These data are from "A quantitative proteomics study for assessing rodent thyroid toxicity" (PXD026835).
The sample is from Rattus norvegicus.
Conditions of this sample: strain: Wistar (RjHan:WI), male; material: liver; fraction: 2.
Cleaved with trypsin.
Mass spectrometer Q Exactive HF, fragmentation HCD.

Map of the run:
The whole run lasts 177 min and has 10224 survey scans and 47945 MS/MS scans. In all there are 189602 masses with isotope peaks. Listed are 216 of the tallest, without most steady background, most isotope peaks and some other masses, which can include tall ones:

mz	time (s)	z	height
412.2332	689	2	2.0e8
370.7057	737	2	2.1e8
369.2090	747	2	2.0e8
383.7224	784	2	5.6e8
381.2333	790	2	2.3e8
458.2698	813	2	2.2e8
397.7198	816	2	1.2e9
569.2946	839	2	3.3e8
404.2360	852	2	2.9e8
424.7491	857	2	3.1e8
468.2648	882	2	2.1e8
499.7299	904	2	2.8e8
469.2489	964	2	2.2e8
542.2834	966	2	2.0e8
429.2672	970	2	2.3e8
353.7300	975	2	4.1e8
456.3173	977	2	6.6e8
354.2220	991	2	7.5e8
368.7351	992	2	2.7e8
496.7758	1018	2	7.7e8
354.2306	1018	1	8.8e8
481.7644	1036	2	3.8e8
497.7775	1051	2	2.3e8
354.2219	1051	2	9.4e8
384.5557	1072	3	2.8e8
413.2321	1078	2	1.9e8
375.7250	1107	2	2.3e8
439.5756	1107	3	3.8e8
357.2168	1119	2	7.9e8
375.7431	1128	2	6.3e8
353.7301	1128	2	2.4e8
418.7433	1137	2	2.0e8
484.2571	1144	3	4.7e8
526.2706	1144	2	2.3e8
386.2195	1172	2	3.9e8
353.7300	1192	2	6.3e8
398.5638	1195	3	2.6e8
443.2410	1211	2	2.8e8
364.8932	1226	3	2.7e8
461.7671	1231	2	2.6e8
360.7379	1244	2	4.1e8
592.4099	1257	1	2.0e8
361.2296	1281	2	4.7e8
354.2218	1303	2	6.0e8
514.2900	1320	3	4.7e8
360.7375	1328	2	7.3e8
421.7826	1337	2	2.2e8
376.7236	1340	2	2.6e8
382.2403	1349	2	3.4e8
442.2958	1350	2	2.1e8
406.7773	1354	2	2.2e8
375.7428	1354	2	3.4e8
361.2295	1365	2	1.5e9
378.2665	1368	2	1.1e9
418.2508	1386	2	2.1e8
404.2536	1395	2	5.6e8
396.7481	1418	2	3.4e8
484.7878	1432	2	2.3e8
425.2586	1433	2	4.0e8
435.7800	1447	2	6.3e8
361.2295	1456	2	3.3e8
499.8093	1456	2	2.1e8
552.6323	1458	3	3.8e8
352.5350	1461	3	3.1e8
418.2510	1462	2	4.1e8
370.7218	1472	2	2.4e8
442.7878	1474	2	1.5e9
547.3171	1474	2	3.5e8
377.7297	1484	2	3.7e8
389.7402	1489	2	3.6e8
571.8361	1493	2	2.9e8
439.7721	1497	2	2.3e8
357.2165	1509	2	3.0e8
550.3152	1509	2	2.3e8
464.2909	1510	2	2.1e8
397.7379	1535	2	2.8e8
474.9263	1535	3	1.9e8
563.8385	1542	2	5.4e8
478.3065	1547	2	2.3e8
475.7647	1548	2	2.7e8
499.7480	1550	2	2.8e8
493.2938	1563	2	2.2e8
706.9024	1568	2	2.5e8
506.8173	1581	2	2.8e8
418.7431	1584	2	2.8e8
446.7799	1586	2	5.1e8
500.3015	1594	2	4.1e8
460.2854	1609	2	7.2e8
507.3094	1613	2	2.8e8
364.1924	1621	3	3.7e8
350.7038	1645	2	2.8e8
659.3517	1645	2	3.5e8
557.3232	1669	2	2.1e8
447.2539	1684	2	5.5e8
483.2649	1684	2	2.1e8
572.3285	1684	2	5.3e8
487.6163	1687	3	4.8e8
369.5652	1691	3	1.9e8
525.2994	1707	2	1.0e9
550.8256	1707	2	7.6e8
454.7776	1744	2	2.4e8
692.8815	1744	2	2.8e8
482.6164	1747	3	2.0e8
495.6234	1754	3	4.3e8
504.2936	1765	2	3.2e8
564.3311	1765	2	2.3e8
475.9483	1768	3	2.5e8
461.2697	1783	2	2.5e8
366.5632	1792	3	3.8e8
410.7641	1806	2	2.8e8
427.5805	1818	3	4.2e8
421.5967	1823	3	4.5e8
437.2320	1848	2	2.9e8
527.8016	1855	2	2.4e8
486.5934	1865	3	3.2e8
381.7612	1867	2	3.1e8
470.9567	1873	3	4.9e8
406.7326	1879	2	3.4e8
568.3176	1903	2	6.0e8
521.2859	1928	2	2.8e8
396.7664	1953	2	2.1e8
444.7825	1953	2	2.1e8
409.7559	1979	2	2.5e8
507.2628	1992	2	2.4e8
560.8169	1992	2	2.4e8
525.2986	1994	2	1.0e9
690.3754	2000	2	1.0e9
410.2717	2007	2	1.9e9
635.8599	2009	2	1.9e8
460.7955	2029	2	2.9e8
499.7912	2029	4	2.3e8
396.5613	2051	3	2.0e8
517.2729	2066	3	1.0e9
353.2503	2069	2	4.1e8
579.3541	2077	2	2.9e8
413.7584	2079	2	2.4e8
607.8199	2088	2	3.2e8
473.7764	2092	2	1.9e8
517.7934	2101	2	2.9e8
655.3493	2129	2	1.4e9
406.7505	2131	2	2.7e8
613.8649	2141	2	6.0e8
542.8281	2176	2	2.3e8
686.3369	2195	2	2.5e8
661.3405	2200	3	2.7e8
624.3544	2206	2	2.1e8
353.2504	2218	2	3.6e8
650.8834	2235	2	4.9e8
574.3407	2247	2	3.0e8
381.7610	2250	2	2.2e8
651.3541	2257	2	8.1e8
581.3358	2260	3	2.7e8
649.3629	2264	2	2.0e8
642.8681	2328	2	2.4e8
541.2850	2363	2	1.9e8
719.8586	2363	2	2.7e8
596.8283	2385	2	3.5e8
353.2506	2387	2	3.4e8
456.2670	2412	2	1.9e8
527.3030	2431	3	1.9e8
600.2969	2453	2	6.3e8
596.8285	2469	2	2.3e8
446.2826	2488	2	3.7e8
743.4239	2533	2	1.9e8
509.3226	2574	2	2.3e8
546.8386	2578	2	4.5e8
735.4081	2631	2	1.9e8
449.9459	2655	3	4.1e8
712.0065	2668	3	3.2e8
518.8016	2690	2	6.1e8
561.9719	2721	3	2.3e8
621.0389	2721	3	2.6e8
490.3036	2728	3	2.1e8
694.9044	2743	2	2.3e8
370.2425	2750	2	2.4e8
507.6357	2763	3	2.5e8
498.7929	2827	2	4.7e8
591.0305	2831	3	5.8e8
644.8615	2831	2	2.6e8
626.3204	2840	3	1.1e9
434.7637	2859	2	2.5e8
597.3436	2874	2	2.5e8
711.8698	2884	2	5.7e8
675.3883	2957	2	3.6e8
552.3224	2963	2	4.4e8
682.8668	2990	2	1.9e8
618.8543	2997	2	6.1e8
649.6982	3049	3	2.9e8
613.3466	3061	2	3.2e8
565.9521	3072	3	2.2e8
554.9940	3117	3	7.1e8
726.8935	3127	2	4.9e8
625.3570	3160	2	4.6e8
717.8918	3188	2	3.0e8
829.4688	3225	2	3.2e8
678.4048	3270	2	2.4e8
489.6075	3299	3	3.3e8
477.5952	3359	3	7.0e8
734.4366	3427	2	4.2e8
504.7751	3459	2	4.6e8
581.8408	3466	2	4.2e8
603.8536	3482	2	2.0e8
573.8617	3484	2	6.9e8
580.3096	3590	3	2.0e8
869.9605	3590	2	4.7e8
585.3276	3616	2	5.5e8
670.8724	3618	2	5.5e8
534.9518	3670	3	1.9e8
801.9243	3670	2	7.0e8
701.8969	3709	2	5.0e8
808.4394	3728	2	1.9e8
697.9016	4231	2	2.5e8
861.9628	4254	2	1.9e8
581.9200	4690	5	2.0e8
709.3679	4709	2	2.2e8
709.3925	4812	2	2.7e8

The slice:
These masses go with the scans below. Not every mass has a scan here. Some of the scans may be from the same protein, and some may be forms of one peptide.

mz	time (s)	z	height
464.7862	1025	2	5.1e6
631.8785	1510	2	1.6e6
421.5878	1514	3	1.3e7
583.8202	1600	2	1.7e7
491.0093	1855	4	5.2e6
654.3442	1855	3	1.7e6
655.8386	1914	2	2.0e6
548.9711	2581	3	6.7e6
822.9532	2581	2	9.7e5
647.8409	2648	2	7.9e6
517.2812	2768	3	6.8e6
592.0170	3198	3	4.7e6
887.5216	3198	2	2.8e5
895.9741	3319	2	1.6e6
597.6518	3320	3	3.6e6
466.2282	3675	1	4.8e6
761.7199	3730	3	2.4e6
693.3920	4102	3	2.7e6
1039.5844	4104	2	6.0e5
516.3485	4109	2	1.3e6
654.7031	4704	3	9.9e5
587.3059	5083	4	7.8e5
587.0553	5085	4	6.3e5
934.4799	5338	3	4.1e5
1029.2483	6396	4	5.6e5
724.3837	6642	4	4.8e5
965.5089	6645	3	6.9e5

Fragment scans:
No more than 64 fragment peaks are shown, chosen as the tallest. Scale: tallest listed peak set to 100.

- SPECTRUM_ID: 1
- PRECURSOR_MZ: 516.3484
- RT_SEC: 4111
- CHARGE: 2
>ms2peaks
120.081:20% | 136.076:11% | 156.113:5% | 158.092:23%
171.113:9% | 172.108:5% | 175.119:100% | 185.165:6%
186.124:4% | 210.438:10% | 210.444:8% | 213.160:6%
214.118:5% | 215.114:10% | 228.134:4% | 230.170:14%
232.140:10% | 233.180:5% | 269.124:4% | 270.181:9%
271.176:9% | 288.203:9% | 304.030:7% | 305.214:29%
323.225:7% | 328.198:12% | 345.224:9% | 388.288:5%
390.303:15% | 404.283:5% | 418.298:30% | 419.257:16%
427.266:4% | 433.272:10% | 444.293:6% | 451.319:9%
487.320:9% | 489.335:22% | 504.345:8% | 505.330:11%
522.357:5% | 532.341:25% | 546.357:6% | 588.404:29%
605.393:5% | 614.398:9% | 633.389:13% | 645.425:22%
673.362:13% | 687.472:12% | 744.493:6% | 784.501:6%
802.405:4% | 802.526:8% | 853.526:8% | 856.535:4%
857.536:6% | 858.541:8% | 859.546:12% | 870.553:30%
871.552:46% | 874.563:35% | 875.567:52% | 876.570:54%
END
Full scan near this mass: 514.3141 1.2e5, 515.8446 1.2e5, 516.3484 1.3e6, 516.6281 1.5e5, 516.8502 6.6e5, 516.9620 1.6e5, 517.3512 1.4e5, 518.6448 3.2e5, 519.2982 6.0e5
Proposed sequence: (tmtpro)-IAVVLGR
Confidence in the match: firm
Source protein: Acyl-CoA dehydrogenase family member 11 (Acad11, B3DMA2)
Fragment matches: y1-NH3 (158.092), y1 (175.119), y2-NH3 (215.114), y2 (232.140), internal AVV (270.181), intact tag (305.214), y3-NH3 (328.198), y3 (345.224), a1 (390.303), b1 (418.298), y4-NH3 (427.266), y4 (444.293), b2 (489.335), b3 (588.404), y6 (614.398), b4 (687.472)

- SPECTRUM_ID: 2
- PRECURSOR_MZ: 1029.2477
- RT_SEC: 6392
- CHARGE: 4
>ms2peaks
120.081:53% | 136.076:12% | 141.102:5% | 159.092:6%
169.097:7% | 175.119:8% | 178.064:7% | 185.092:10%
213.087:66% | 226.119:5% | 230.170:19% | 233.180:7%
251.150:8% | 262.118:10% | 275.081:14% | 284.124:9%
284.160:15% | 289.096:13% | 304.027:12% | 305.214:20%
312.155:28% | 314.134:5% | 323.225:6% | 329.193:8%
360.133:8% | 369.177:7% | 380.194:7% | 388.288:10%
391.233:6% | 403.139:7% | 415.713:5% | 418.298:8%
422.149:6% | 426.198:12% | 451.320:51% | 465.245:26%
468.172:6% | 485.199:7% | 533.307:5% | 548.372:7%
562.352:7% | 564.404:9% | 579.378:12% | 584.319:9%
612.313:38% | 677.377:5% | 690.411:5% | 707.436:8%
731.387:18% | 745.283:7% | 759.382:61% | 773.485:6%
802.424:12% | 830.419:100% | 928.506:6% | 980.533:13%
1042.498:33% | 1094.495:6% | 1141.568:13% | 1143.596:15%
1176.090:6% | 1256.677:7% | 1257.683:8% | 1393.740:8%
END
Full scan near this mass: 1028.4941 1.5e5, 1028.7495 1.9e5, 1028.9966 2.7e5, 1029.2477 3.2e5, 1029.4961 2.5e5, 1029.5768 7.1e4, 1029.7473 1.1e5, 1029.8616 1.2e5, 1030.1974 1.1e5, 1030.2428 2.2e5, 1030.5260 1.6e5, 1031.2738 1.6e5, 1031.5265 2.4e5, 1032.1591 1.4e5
Proposed sequence: (tmtpro)-C(cam)FFAPDVFNC(cam)QAPDTGNMEVLHLYGSEQQK(tmtpro) isolated at M+3
Confidence in the match: fair
Alternative assignments: (tmtpro)-C(cam)FFAPDVFNC(cam)QAPDTGN(deam)MEVLHLYGSEQQK(tmtpro) isolated at M+2 (speculative); (tmtpro)-C(cam)FFAPDVFN(deam)C(cam)QAPDTGNMEVLHLYGSEQQK(tmtpro) isolated at M+2 (speculative)
Source protein: Acyl-CoA dehydrogenase family member 11 (Acad11, B3DMA2)
Fragment matches (first sequence): immonium F (120.081), immonium Y (136.076), internal AP-CO (141.102), internal AP (169.097), internal PD-CO (185.092), internal PD (213.087), internal LH (251.150), internal FN (262.118), internal NC(cam) (275.081), internal APD (284.124), internal C(cam)Q (289.096), intact tag (305.214), internal PDV (312.155), internal PDT (314.134), internal C(cam)QA (360.133), internal NC(cam)Q (403.139), internal FNC(cam) (422.149), y1 (451.320), b1 (465.245), internal PDTGN (485.199), y2-NH3 (562.352), y2 (579.378), a2 (584.319), b2 (612.313), y3-NH3 (690.411), y3 (707.436), a3 (731.387), b3 (759.382), a4 (802.424), b4 (830.419), y6 (980.533), b6 (1042.498), b7 (1141.568), y7 (1143.596), y8 (1256.677), y8 iso1 (1257.683), y9 (1393.740)

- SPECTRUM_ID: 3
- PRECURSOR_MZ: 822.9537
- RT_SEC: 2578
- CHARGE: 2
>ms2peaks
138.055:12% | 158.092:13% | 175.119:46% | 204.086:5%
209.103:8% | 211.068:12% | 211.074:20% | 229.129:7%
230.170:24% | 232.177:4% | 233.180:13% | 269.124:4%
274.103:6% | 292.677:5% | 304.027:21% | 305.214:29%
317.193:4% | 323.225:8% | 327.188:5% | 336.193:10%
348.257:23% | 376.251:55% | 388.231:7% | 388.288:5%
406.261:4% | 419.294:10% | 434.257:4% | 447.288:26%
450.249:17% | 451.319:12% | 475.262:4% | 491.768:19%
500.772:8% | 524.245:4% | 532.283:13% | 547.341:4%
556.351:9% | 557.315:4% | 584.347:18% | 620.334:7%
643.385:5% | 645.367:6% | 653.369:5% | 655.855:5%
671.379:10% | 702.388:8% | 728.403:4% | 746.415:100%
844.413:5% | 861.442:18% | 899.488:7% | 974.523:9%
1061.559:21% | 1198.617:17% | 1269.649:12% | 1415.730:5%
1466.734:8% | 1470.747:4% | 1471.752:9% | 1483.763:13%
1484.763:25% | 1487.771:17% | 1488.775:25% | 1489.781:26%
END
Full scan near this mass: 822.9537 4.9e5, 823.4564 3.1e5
Proposed sequence: (tmtpro)-AAHSIDTLGSAAAR
Confidence in the match: firm
Source protein: Acyl-CoA dehydrogenase family member 11 (Acad11, B3DMA2)
Fragment matches: y1-NH3 (158.092), y1 (175.119), internal AH (209.103), y2-NH3 (229.129), intact tag (305.214), y3 (317.193), a1 (348.257), b1 (376.251), y4 (388.231), a2 (419.294), b2 (447.288), y5 (475.262), b7-H2O++ (491.768), b7++ (500.772), y6 (532.283), a3 (556.351), b8++ (557.315), b3 (584.347), b10-H2O++ (620.334), a4 (643.385), y7 (645.367), b4-H2O (653.369), b11-H2O++ (655.855), b4 (671.379), y8-H2O (728.403), y8 (746.415), y9-NH3 (844.413), y9 (861.442), b6 (899.488), y10 (974.523), y11 (1061.559), y12 (1198.617), y13 (1269.649)

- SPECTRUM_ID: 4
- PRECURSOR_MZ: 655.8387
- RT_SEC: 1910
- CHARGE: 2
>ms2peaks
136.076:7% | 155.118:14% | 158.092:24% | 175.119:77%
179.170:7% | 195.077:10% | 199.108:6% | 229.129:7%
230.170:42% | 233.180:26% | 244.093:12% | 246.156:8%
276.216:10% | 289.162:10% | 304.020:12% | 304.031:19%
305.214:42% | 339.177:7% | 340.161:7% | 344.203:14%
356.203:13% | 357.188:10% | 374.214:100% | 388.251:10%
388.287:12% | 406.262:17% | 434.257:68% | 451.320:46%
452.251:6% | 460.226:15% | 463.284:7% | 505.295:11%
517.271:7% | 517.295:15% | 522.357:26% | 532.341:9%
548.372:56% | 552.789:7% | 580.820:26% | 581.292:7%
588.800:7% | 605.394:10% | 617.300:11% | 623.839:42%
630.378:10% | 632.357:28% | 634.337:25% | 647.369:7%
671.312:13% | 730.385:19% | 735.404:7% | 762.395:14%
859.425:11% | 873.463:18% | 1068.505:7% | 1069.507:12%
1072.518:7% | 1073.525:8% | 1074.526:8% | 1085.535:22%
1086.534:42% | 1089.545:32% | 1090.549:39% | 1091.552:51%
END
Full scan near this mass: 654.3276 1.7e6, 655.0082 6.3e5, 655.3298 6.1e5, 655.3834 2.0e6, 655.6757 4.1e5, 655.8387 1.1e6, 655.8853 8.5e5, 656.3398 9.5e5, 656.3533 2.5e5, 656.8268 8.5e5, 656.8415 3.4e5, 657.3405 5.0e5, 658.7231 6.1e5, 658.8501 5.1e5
Proposed sequence: (tmtpro)-M(ox)ELQDQAR
Confidence in the match: firm
Source protein: Acyl-CoA dehydrogenase family member 11 (Acad11, B3DMA2)
Fragment matches: y1-NH3 (158.092), y1 (175.119), y2-NH3 (229.129), y2 (246.156), intact tag (305.214), y3-H2O (356.203), y3-NH3 (357.188), y3 (374.214), b1 (452.251), b2-CH4SO (517.295), b2 (581.292), y5 (617.300), p-CH4SO++ (623.839), b3-CH4SO (630.378), y6 (730.385), y7 (859.425), b5-CH4SO (873.463)

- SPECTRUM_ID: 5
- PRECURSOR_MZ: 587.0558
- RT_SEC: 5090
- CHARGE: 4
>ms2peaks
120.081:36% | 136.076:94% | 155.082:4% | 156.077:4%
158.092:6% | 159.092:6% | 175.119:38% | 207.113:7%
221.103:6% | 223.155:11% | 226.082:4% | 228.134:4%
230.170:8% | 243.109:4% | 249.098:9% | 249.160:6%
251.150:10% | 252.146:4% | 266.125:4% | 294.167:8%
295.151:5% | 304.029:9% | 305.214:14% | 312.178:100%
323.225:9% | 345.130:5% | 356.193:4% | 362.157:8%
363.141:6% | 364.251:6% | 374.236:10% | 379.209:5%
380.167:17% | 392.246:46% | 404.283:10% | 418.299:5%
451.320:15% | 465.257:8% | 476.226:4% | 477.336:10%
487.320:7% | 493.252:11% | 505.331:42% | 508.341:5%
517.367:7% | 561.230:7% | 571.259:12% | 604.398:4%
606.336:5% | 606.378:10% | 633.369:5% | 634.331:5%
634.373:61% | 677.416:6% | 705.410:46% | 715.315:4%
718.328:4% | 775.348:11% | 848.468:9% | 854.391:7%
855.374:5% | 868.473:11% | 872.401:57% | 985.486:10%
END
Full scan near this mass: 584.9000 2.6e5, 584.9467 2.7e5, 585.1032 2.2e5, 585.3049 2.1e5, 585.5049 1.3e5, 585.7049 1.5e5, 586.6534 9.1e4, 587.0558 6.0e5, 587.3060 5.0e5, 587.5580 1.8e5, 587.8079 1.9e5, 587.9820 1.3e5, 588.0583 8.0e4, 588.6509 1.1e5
Proposed sequence: (tmtpro)-SLEAYLNQHLPGFGSDHR
Confidence in the match: firm
Source protein: Acyl-CoA dehydrogenase family member 11 (Acad11, B3DMA2)
Fragment matches: immonium F (120.081), immonium Y (136.076), internal PG (155.082), y1-NH3 (158.092), y1 (175.119), internal HL-CO (223.155), internal LN (228.134), internal NQ (243.109), internal HL (251.150), internal QH (266.125), y2-H2O (294.167), y2-NH3 (295.151), intact tag (305.214), y2 (312.178), internal LNQ (356.193), a1 (364.251), internal QHL (379.209), internal NQH (380.167), b1 (392.246), a2 (477.336), b2-H2O (487.320), internal LNQH (493.252), b2 (505.331), internal PGFGSD (561.230), y5 (571.259), a3 (606.378), b3 (634.373), a4 (677.416), b4 (705.410), y6 (718.328), y7 (775.348), y8-H2O (854.391), y8-NH3 (855.374), b5 (868.473), y8 (872.401), y9 (985.486)

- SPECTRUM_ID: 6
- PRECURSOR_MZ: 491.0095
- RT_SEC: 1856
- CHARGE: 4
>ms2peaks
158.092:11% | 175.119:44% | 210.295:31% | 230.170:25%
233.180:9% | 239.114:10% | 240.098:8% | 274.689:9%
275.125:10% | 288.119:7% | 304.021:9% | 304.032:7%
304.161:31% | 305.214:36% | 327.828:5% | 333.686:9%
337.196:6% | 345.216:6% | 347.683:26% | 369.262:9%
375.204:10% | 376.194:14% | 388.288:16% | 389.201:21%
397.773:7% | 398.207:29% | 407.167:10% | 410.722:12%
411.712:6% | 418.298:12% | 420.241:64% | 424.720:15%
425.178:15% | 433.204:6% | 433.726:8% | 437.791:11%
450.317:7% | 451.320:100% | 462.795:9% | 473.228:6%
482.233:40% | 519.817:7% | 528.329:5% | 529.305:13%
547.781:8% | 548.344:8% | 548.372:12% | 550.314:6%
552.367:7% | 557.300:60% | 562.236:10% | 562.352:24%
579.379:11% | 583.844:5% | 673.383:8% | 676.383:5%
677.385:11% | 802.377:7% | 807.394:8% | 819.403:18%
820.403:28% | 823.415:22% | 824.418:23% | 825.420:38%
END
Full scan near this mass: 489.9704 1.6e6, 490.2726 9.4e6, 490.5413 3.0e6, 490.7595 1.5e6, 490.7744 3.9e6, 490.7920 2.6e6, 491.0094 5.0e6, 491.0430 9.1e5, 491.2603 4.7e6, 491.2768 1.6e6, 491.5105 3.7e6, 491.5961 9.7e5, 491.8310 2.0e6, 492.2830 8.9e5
Proposed sequence: (tmtpro)-DHHTADLC(cam)QQK(tmtpro)
Confidence in the match: firm
Source protein: Protein-glutamine gamma-glutamyltransferase 2 (Tgm2, Q9WVJ6)
Fragment matches: internal TAD (288.119), intact tag (305.214), b6+++ (327.828), b3++ (347.683), b4-H2O++ (389.201), b4++ (398.207), b1 (420.241), b5-H2O++ (424.720), internal HTAD (425.178), b5++ (433.726), y1 (451.320), b6-H2O++ (482.233), a2 (529.305), b7++ (547.781), b2 (557.300), y2-NH3 (562.352), y2 (579.379)

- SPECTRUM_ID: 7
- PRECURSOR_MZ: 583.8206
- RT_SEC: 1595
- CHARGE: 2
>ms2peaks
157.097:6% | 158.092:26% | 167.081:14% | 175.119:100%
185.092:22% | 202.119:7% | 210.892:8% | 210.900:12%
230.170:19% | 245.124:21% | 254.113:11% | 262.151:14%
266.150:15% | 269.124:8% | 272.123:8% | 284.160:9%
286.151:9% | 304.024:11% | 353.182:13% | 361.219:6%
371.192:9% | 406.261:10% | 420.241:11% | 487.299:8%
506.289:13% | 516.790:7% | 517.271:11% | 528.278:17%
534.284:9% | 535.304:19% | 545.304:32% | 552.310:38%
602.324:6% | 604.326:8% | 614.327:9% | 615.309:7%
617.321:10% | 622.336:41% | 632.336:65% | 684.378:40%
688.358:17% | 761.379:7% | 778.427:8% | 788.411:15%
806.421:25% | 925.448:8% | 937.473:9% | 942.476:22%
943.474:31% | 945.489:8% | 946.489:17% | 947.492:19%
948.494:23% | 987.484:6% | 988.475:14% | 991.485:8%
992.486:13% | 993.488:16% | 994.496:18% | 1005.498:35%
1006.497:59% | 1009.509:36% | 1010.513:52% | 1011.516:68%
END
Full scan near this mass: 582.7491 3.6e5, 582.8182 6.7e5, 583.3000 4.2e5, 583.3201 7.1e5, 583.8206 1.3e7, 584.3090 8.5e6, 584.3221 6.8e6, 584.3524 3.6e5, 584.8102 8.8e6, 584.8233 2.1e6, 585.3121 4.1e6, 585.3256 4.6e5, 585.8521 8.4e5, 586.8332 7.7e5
Proposed sequence: (tmtpro)-TESPSVSR
Confidence in the match: firm
Source protein: Acyl-CoA dehydrogenase family member 11 (Acad11, B3DMA2)
Fragment matches: y1-NH3 (158.092), y1 (175.119), y2-NH3 (245.124), internal SPS-H2O (254.113), y2 (262.151), internal PSV-H2O (266.150), internal SPS (272.123), internal PSV (284.160), y3 (361.219), internal SPSV (371.192), b1 (406.261), y5-NH3 (528.278), b2 (535.304), y5 (545.304), b3-H2O (604.326), y6-H2O (614.327), y6-NH3 (615.309), b3 (622.336), y6 (632.336), y7 (761.379), a5 (778.427), b5-H2O (788.411), b5 (806.421)

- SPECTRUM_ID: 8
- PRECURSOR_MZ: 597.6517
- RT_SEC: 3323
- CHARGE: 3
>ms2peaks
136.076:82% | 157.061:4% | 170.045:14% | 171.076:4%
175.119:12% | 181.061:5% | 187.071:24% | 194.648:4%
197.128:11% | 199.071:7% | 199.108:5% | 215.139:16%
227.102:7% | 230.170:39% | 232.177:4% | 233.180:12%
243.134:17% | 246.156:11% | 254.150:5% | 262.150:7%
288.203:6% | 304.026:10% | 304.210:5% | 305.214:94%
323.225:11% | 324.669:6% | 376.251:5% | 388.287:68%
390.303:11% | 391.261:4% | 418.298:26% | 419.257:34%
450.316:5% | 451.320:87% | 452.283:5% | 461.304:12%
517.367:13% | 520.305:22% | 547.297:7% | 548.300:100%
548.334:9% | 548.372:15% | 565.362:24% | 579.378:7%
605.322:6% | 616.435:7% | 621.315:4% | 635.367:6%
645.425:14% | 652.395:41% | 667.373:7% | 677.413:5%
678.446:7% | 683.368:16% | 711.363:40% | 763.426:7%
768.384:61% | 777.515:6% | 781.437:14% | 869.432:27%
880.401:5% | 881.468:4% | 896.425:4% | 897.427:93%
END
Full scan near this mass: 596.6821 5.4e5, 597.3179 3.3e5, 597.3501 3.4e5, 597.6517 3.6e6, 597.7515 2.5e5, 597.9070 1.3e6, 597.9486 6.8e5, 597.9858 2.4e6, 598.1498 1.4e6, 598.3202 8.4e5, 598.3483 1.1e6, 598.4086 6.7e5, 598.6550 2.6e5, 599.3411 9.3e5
Proposed sequence: (tmtpro)-NEYGELESNK(tmtpro)
Confidence in the match: firm
Source protein: Protein-glutamine gamma-glutamyltransferase 2 (Tgm2, Q9WVJ6)
Fragment matches: immonium Y (136.076), internal GE (187.071), internal EL-CO (215.139), internal EL (243.134), intact tag (305.214), a1 (391.261), b1 (419.257), y1 (451.320), a2 (520.305), b2 (548.300), y2-NH3 (548.334), y2 (565.362), y3-NH3 (635.367), y3 (652.395), a3 (683.368), b3 (711.363), y4-H2O (763.426), b4 (768.384), y4 (781.437), a5 (869.432), b5-NH3 (880.401), b5 (897.427)

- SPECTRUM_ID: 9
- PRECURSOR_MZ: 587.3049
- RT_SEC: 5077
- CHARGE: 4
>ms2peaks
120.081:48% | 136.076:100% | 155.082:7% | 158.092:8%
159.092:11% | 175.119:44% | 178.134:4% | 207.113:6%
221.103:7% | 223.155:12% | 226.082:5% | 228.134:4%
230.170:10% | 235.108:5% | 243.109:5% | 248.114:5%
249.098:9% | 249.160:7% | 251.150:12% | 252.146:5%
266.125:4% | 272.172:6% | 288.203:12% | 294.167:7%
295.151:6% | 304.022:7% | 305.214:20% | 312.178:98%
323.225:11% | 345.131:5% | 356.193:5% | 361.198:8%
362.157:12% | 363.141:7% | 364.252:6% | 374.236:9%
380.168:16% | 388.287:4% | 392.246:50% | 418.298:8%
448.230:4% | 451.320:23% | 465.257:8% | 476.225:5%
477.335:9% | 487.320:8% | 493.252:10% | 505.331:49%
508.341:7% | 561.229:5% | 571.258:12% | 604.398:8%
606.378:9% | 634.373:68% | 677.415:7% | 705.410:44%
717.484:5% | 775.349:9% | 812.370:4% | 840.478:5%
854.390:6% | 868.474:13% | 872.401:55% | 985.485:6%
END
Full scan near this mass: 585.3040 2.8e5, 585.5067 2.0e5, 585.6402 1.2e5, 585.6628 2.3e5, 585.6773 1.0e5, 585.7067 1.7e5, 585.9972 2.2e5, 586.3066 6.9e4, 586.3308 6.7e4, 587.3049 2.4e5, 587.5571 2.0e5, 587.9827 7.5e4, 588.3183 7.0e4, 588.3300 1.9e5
Proposed sequence: (tmtpro)-SLEAYLNQHLPGFGSDHR isolated at M+1
Confidence in the match: firm
Source protein: Acyl-CoA dehydrogenase family member 11 (Acad11, B3DMA2)
Fragment matches: immonium F (120.081), immonium Y (136.076), internal PG (155.082), y1-NH3 (158.092), y1 (175.119), internal AY-CO (207.113), internal HL-CO (223.155), internal LN (228.134), internal AY (235.108), internal NQ (243.109), internal HL (251.150), internal QH (266.125), y2-H2O (294.167), y2-NH3 (295.151), intact tag (305.214), y2 (312.178), internal LNQ (356.193), a1 (364.252), internal NQH (380.168), b1 (392.246), a2 (477.335), b2-H2O (487.320), internal LNQH (493.252), b2 (505.331), internal PGFGSD (561.229), y5 (571.258), a3 (606.378), b3 (634.373), a4 (677.415), b4 (705.410), y7 (775.349), a5 (840.478), y8-H2O (854.390), b5 (868.474), y8 (872.401), y9 (985.485)

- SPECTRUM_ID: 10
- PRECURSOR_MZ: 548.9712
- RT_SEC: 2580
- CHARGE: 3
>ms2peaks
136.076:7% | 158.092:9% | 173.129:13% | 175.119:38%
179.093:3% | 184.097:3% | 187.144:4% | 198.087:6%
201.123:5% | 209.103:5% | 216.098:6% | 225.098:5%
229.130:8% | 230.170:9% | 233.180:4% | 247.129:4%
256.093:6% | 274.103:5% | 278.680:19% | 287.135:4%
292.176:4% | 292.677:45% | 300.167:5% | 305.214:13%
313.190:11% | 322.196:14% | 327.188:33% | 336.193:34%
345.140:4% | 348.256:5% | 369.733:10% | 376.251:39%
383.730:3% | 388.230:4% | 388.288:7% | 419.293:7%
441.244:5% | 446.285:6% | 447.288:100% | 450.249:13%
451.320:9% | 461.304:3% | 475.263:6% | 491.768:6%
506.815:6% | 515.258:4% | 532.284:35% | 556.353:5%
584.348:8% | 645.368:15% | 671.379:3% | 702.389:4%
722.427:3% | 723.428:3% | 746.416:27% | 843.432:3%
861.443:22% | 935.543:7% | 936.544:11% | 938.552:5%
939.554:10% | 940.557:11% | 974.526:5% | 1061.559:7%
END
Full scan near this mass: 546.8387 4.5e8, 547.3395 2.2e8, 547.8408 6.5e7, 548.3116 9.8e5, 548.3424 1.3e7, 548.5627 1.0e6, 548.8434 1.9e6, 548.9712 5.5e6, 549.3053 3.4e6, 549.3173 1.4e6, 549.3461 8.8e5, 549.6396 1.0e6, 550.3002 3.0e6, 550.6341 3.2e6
Same neutral mass as scan 3, in a different charge state and at about the same time. Shared peaks include that scan's y4, y5, y6, y7, y8, y9, y10 and y11.
Proposed sequence: (tmtpro)-AAHSIDTLGSAAAR
Confidence in the match: firm
Source protein: Acyl-CoA dehydrogenase family member 11 (Acad11, B3DMA2)
Fragment matches: y1-NH3 (158.092), internal SI-CO (173.129), y1 (175.119), internal GSA-H2O (198.087), internal SI (201.123), internal AH (209.103), internal GSA (216.098), internal HS (225.098), y2-NH3 (229.130), internal GSAA (287.135), b3++ (292.677), y3-NH3 (300.167), intact tag (305.214), b4-H2O++ (327.188), b4++ (336.193), a1 (348.256), b1 (376.251), b5-H2O++ (383.730), y4 (388.230), a2 (419.293), b6-H2O++ (441.244), b2 (447.288), b6++ (450.249), y5 (475.263), b7-H2O++ (491.768), y6-NH3 (515.258), y6 (532.284), a3 (556.353), b3 (584.348), y7 (645.368), b4 (671.379), y8 (746.416), y9-H2O (843.432), y9 (861.443), y10 (974.526), y11 (1061.559)

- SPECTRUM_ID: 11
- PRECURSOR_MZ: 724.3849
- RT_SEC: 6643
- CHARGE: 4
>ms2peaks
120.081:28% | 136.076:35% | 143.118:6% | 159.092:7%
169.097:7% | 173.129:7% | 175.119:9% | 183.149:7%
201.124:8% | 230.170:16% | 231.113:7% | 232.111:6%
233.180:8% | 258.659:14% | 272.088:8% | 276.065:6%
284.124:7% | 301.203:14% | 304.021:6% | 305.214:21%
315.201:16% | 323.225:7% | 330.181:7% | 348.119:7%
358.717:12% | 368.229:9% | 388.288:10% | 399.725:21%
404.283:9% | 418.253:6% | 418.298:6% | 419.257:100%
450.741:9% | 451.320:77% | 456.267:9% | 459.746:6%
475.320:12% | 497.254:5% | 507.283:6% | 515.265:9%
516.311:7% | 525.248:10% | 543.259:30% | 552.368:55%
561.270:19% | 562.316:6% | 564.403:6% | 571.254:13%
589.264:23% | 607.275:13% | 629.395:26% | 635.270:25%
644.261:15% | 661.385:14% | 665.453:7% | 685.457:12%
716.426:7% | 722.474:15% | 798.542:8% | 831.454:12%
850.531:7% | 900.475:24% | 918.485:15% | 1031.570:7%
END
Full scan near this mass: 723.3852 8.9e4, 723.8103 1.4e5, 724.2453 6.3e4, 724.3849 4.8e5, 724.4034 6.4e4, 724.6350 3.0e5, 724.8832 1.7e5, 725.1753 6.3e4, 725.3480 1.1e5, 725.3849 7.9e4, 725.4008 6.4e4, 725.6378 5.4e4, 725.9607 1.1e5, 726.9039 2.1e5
Proposed sequence: (tmtpro)-NPLSDSLYDC(cam)VFTVEGAGLTK(tmtpro)
Confidence in the match: firm
Source protein: Protein-glutamine gamma-glutamyltransferase 2 (Tgm2, Q9WVJ6)
Fragment matches: immonium F (120.081), immonium Y (136.076), internal LS-CO (173.129), internal LS (201.124), internal DC(cam) (276.065), intact tag (305.214), b1 (419.257), y1 (451.320), b2 (516.311), y2 (552.368), b3 (629.395), y3 (665.453), b4 (716.426), y4 (722.474), b5 (831.454), y6 (850.531), b6-H2O (900.475), b6 (918.485), b7 (1031.570)

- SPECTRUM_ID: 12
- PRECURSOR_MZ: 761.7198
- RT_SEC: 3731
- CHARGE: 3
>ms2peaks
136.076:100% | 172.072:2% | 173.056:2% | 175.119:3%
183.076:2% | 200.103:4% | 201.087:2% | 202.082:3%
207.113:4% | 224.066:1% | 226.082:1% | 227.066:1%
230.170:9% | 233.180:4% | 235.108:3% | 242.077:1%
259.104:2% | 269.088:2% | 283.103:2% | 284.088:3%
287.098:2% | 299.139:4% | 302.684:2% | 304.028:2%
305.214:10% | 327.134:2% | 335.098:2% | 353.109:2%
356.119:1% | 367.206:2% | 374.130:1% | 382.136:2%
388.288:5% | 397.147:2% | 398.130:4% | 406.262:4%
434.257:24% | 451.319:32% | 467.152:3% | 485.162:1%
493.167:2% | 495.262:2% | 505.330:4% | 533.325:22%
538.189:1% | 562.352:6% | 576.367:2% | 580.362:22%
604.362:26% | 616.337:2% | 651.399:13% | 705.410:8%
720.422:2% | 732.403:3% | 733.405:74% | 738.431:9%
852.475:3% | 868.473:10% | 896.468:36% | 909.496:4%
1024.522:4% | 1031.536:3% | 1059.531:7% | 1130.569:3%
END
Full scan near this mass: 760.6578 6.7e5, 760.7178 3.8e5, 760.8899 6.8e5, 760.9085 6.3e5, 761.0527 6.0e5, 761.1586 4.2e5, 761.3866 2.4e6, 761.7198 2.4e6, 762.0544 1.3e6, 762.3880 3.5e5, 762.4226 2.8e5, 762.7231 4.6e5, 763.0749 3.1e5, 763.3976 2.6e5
Proposed sequence: (tmtpro)-EVAEYYAQN(deam)GNSAEK(tmtpro) isolated at M+1
Confidence in the match: good
Source protein: Acyl-CoA dehydrogenase family member 11 (Acad11, B3DMA2)
Fragment matches: immonium Y (136.076), internal GN (172.072), internal N(deam)G (173.056), internal AE-H2O (183.076), internal AQ (200.103), internal AE (201.087), internal NS (202.082), internal YA-CO (207.113), internal YA (235.108), internal GNS (259.104), internal N(deam)GN (287.098), internal YY-CO (299.139), intact tag (305.214), internal YY (327.134), internal N(deam)GNS (374.130), a1 (406.262), b1 (434.257), y1 (451.319), a2 (505.330), b2 (533.325), y2-H2O (562.352), a3 (576.367), y2 (580.362), b3 (604.362), y3 (651.399), a4 (705.410), y4-H2O (720.422), b4 (733.405), y4 (738.431), y5 (852.475), a5 (868.473), b5 (896.468), y6 (909.496), y7 (1024.522), a6 (1031.536), b6 (1059.531), b7 (1130.569)

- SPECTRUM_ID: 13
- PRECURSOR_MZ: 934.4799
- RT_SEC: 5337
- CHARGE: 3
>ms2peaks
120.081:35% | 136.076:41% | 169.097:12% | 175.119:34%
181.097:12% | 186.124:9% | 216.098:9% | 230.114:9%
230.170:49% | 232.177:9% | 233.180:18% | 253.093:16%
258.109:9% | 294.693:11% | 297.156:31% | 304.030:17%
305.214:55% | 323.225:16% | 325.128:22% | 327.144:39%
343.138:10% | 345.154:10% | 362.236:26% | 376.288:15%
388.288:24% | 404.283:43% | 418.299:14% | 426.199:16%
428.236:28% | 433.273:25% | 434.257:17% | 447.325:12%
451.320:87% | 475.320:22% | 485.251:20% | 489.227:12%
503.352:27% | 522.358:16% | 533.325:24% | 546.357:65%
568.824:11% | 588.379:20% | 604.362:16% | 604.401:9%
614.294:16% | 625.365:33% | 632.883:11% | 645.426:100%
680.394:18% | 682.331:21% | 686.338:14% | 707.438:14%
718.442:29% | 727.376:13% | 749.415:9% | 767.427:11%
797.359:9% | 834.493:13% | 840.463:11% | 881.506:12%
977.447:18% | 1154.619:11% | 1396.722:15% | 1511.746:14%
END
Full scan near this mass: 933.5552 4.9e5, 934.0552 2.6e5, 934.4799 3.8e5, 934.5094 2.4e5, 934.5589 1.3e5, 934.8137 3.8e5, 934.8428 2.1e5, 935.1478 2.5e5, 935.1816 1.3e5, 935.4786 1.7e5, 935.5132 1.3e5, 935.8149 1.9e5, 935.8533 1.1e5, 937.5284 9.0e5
Proposed sequence: (tmtpro)-VVTNYNSAHDQNSNLLIEYFR
Confidence in the match: firm
Source protein: Protein-glutamine gamma-glutamyltransferase 2 (Tgm2, Q9WVJ6)
Fragment matches: immonium F (120.081), immonium Y (136.076), y1 (175.119), intact tag (305.214), a1 (376.288), b1 (404.283), y3 (485.251), b2 (503.352), b3 (604.401), y4 (614.294), b4 (718.442), y5 (727.376), y6 (840.463), b5 (881.506), y9 (1154.619), y11 (1396.722), y12 (1511.746)

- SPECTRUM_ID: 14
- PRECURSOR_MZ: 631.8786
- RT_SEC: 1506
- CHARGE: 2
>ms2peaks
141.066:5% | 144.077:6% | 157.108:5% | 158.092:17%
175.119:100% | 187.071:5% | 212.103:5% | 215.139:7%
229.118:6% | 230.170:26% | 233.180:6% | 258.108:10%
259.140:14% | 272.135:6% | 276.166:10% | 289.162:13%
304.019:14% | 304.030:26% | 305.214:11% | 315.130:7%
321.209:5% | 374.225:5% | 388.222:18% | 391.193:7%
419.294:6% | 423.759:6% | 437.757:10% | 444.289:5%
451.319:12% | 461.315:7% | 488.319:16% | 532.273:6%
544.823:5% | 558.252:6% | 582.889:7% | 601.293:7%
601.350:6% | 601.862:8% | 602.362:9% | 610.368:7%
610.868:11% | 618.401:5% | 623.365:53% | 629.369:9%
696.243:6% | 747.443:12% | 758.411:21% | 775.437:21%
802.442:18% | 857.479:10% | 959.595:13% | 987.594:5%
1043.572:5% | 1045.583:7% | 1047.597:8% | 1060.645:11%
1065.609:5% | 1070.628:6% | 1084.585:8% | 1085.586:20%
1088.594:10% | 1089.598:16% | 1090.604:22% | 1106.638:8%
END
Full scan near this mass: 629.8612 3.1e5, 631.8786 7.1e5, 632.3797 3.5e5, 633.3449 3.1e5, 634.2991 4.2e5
Proposed sequence: (tmtpro)-RGQEVLTR
Confidence in the match: good
Source protein: Acyl-CoA dehydrogenase family member 11 (Acad11, B3DMA2)
Fragment matches: y1-H2O (157.108), y1-NH3 (158.092), y1 (175.119), internal LT (215.139), internal EV (229.118), internal QE (258.108), y2-NH3 (259.140), y2 (276.166), intact tag (305.214), internal GQE (315.130), b4++ (388.222), b5++ (437.757), b1 (461.315), y4 (488.319), b7++ (544.823), a3 (618.401), p-NH3++ (623.365), b3-NH3 (629.369), a4 (747.443), b4-NH3 (758.411), b4 (775.437), y7 (802.442), b5-NH3 (857.479), a6 (959.595), b6 (987.594), b7-H2O (1070.628)

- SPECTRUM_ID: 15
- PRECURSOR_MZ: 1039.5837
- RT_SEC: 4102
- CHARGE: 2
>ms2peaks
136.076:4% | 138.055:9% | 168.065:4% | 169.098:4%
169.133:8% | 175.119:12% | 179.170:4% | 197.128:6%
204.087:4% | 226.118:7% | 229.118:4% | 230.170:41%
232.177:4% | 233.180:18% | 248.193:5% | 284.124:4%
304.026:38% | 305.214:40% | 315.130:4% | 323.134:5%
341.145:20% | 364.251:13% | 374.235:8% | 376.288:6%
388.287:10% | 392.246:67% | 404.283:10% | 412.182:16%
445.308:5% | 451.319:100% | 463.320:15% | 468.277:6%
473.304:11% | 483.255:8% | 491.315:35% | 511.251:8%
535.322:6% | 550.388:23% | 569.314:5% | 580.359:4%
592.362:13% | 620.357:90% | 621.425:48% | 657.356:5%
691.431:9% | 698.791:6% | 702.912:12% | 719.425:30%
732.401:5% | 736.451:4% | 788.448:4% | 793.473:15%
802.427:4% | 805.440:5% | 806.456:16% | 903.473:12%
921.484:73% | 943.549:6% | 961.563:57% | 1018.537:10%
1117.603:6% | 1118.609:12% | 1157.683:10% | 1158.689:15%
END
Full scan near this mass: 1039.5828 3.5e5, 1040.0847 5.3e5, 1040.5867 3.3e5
Proposed sequence: (tmtpro)-SVEVSDPVPAGDAVK(tmtpro)
Confidence in the match: firm
Source protein: Protein-glutamine gamma-glutamyltransferase 2 (Tgm2, Q9WVJ6)
Fragment matches: internal PA (169.098), internal PV-CO (169.133), internal PV (197.128), internal PAG (226.118), internal VE (229.118), intact tag (305.214), internal AGDA (315.130), internal PAGD (341.145), a1 (364.251), b1 (392.246), internal PAGDA (412.182), y1 (451.319), a2 (463.320), b2-H2O (473.304), b2 (491.315), internal PAGDAV (511.251), y2 (550.388), a3 (592.362), b3 (620.357), y3 (621.425), a4 (691.431), b4 (719.425), y4 (736.451), b5-H2O (788.448), y5 (793.473), b5 (806.456), b6-H2O (903.473), b6 (921.484), y7-H2O (943.549), y7 (961.563), b7 (1018.537), b8 (1117.603), y9 (1157.683)

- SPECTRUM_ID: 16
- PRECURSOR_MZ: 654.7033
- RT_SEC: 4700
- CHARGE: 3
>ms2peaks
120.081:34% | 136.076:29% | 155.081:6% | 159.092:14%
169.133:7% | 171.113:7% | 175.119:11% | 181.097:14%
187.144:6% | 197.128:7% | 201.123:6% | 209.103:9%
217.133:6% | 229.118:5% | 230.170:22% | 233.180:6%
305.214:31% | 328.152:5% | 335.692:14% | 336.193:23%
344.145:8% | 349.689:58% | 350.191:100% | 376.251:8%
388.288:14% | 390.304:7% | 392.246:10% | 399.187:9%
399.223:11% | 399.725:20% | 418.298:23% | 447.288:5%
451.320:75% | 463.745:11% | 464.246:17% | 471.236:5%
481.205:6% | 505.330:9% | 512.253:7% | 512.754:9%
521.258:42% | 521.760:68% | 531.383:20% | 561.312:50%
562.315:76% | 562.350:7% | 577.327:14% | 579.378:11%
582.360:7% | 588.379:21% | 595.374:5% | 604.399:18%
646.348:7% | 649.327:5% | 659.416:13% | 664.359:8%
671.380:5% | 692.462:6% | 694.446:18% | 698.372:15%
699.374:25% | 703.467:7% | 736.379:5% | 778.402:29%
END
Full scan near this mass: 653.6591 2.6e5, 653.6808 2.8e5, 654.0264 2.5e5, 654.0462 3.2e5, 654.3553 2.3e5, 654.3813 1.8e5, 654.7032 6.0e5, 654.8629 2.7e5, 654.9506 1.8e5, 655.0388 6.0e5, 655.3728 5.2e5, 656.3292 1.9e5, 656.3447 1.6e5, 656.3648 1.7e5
Proposed sequence: (tmtpro)-SGQSNPTFFLQK(tmtpro)
Confidence in the match: firm
Source protein: Acyl-CoA dehydrogenase family member 11 (Acad11, B3DMA2)
Fragment matches: immonium F (120.081), intact tag (305.214), b1 (392.246), y1 (451.320), y2-NH3 (562.350), b3 (577.327), y2 (579.378), b4-H2O (646.348), b4 (664.359), y3 (692.462), b5 (778.402)

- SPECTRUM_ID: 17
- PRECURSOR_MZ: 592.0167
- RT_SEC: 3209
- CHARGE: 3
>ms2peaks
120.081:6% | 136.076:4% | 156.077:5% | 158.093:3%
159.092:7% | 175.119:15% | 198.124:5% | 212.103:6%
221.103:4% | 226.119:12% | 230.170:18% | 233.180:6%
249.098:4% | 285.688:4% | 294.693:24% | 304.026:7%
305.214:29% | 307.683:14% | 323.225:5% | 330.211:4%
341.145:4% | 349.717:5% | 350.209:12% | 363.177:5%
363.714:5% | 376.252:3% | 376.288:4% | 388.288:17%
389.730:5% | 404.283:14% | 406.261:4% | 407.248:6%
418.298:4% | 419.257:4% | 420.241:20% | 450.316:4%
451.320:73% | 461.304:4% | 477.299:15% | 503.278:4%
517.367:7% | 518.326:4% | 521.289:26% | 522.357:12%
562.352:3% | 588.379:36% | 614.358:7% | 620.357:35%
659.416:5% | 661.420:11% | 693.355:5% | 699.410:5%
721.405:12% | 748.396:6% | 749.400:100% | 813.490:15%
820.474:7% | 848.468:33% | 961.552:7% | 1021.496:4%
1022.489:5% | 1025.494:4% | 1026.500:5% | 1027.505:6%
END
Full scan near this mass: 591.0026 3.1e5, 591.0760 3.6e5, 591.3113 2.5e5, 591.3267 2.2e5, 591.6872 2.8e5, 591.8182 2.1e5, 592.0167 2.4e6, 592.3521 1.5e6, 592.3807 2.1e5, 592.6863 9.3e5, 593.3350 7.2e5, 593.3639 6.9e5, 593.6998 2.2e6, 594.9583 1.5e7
Proposed sequence: (tmtpro)-DTVEVLPQHK(tmtpro)
Confidence in the match: firm
Source protein: Acyl-CoA dehydrogenase family member 11 (Acad11, B3DMA2)
Fragment matches: internal PQ-CO (198.124), internal PQ (226.119), y2++ (294.693), intact tag (305.214), y3-NH3++ (350.209), internal PQH (363.177), y4++ (407.248), b1 (420.241), y1 (451.320), b2-H2O (503.278), b2 (521.289), y2 (588.379), b3 (620.357), y3-NH3 (699.410), a4 (721.405), b4 (749.400), y4 (813.490), a5 (820.474), b5 (848.468), b6 (961.552)

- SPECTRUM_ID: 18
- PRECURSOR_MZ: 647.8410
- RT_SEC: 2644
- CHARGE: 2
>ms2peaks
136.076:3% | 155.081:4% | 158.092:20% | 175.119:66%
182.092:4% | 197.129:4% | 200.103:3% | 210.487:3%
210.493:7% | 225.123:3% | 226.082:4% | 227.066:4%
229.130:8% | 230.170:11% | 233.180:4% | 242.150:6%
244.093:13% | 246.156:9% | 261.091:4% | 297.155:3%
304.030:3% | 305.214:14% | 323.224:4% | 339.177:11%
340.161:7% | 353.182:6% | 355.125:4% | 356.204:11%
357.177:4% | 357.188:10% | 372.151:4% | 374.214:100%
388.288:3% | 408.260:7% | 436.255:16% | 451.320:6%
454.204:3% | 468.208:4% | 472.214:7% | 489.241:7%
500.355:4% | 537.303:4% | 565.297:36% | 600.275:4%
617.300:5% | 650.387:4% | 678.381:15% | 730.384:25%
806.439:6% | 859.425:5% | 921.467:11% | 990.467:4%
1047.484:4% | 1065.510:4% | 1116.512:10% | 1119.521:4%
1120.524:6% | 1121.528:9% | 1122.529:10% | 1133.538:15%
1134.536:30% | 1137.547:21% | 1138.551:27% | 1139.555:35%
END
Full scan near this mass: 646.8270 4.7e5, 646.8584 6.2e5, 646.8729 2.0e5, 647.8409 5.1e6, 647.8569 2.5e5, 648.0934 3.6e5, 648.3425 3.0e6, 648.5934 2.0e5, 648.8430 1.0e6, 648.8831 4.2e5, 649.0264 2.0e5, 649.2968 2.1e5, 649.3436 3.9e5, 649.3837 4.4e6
Compared with scan 4, the neutral mass is about 16.00 Da lighter. Shared peaks include that scan's y1, y2, y3, y5, y6 and y7. Moved by the same mass: scan 4's b1 to 436.255, b2 to 565.297.
Proposed sequence: (tmtpro)-MELQDQAR
Confidence in the match: firm
Source protein: Acyl-CoA dehydrogenase family member 11 (Acad11, B3DMA2)
Fragment matches: y1-NH3 (158.092), y1 (175.119), internal QA (200.103), y2-NH3 (229.130), internal LQ (242.150), internal QD (244.093), y2 (246.156), intact tag (305.214), y3-H2O (356.204), internal LQD (357.177), y3-NH3 (357.188), internal QDQ (372.151), y3 (374.214), a1 (408.260), b1 (436.255), y4-NH3 (472.214), y4 (489.241), a2 (537.303), b2 (565.297), y5-NH3 (600.275), y5 (617.300), a3 (650.387), b3 (678.381), y6 (730.384), b4 (806.439), y7 (859.425), b5 (921.467)

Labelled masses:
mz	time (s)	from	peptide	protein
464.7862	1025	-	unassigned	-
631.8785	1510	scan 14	(tmtpro)-RGQEVLTR	Acad11
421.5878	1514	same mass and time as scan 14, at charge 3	(tmtpro)-RGQEVLTR	Acad11
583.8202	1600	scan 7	(tmtpro)-TESPSVSR	Acad11
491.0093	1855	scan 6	(tmtpro)-DHHTADLC(cam)QQK(tmtpro)	Tgm2
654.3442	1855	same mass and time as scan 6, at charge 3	(tmtpro)-DHHTADLC(cam)QQK(tmtpro)	Tgm2
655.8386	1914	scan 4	(tmtpro)-M(ox)ELQDQAR	Acad11
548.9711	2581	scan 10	(tmtpro)-AAHSIDTLGSAAAR	Acad11
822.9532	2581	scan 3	(tmtpro)-AAHSIDTLGSAAAR	Acad11
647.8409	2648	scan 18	(tmtpro)-MELQDQAR	Acad11
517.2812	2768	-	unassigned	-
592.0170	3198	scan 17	(tmtpro)-DTVEVLPQHK(tmtpro)	Acad11
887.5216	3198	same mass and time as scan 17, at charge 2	(tmtpro)-DTVEVLPQHK(tmtpro)	Acad11
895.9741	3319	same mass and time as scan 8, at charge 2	(tmtpro)-NEYGELESNK(tmtpro)	Tgm2
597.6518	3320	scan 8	(tmtpro)-NEYGELESNK(tmtpro)	Tgm2
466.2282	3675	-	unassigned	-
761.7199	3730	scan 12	(tmtpro)-EVAEYYAQN(deam)GNSAEK(tmtpro) isolated at M+1	Acad11
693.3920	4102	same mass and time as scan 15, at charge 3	(tmtpro)-SVEVSDPVPAGDAVK(tmtpro)	Tgm2
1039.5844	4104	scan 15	(tmtpro)-SVEVSDPVPAGDAVK(tmtpro)	Tgm2
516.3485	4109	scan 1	(tmtpro)-IAVVLGR	Acad11
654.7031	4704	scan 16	(tmtpro)-SGQSNPTFFLQK(tmtpro)	Acad11
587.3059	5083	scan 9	(tmtpro)-SLEAYLNQHLPGFGSDHR isolated at M+1	Acad11
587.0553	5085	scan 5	(tmtpro)-SLEAYLNQHLPGFGSDHR	Acad11
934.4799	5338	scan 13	(tmtpro)-VVTNYNSAHDQNSNLLIEYFR	Tgm2
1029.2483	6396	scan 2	(tmtpro)-C(cam)FFAPDVFNC(cam)QAPDTGNMEVLHLYGSEQQK(tmtpro) isolated at M+3 (uncertain)	Acad11
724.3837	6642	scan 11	(tmtpro)-NPLSDSLYDC(cam)VFTVEGAGLTK(tmtpro)	Tgm2
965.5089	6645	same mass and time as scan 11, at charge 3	(tmtpro)-NPLSDSLYDC(cam)VFTVEGAGLTK(tmtpro)	Tgm2

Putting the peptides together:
- Scans 1, 2, 3, 4, 5, 7, 9, 10, 12, 14, 16, 17 and 18: 10 peptides of Acyl-CoA dehydrogenase family member 11 (Acad11, B3DMA2). These scans cover residues 8-17, 22-39, 49-60, 377-384, 399-413, 458-487, 548-562, 690-703 and 766-773 of its 779 residues.
- Scans 6, 8, 11, 13 and 15: 5 peptides of Protein-glutamine gamma-glutamyltransferase 2 (Tgm2, Q9WVJ6). These scans cover residues 20-30, 297-327, 610-630 and 634-648 of its 686 residues.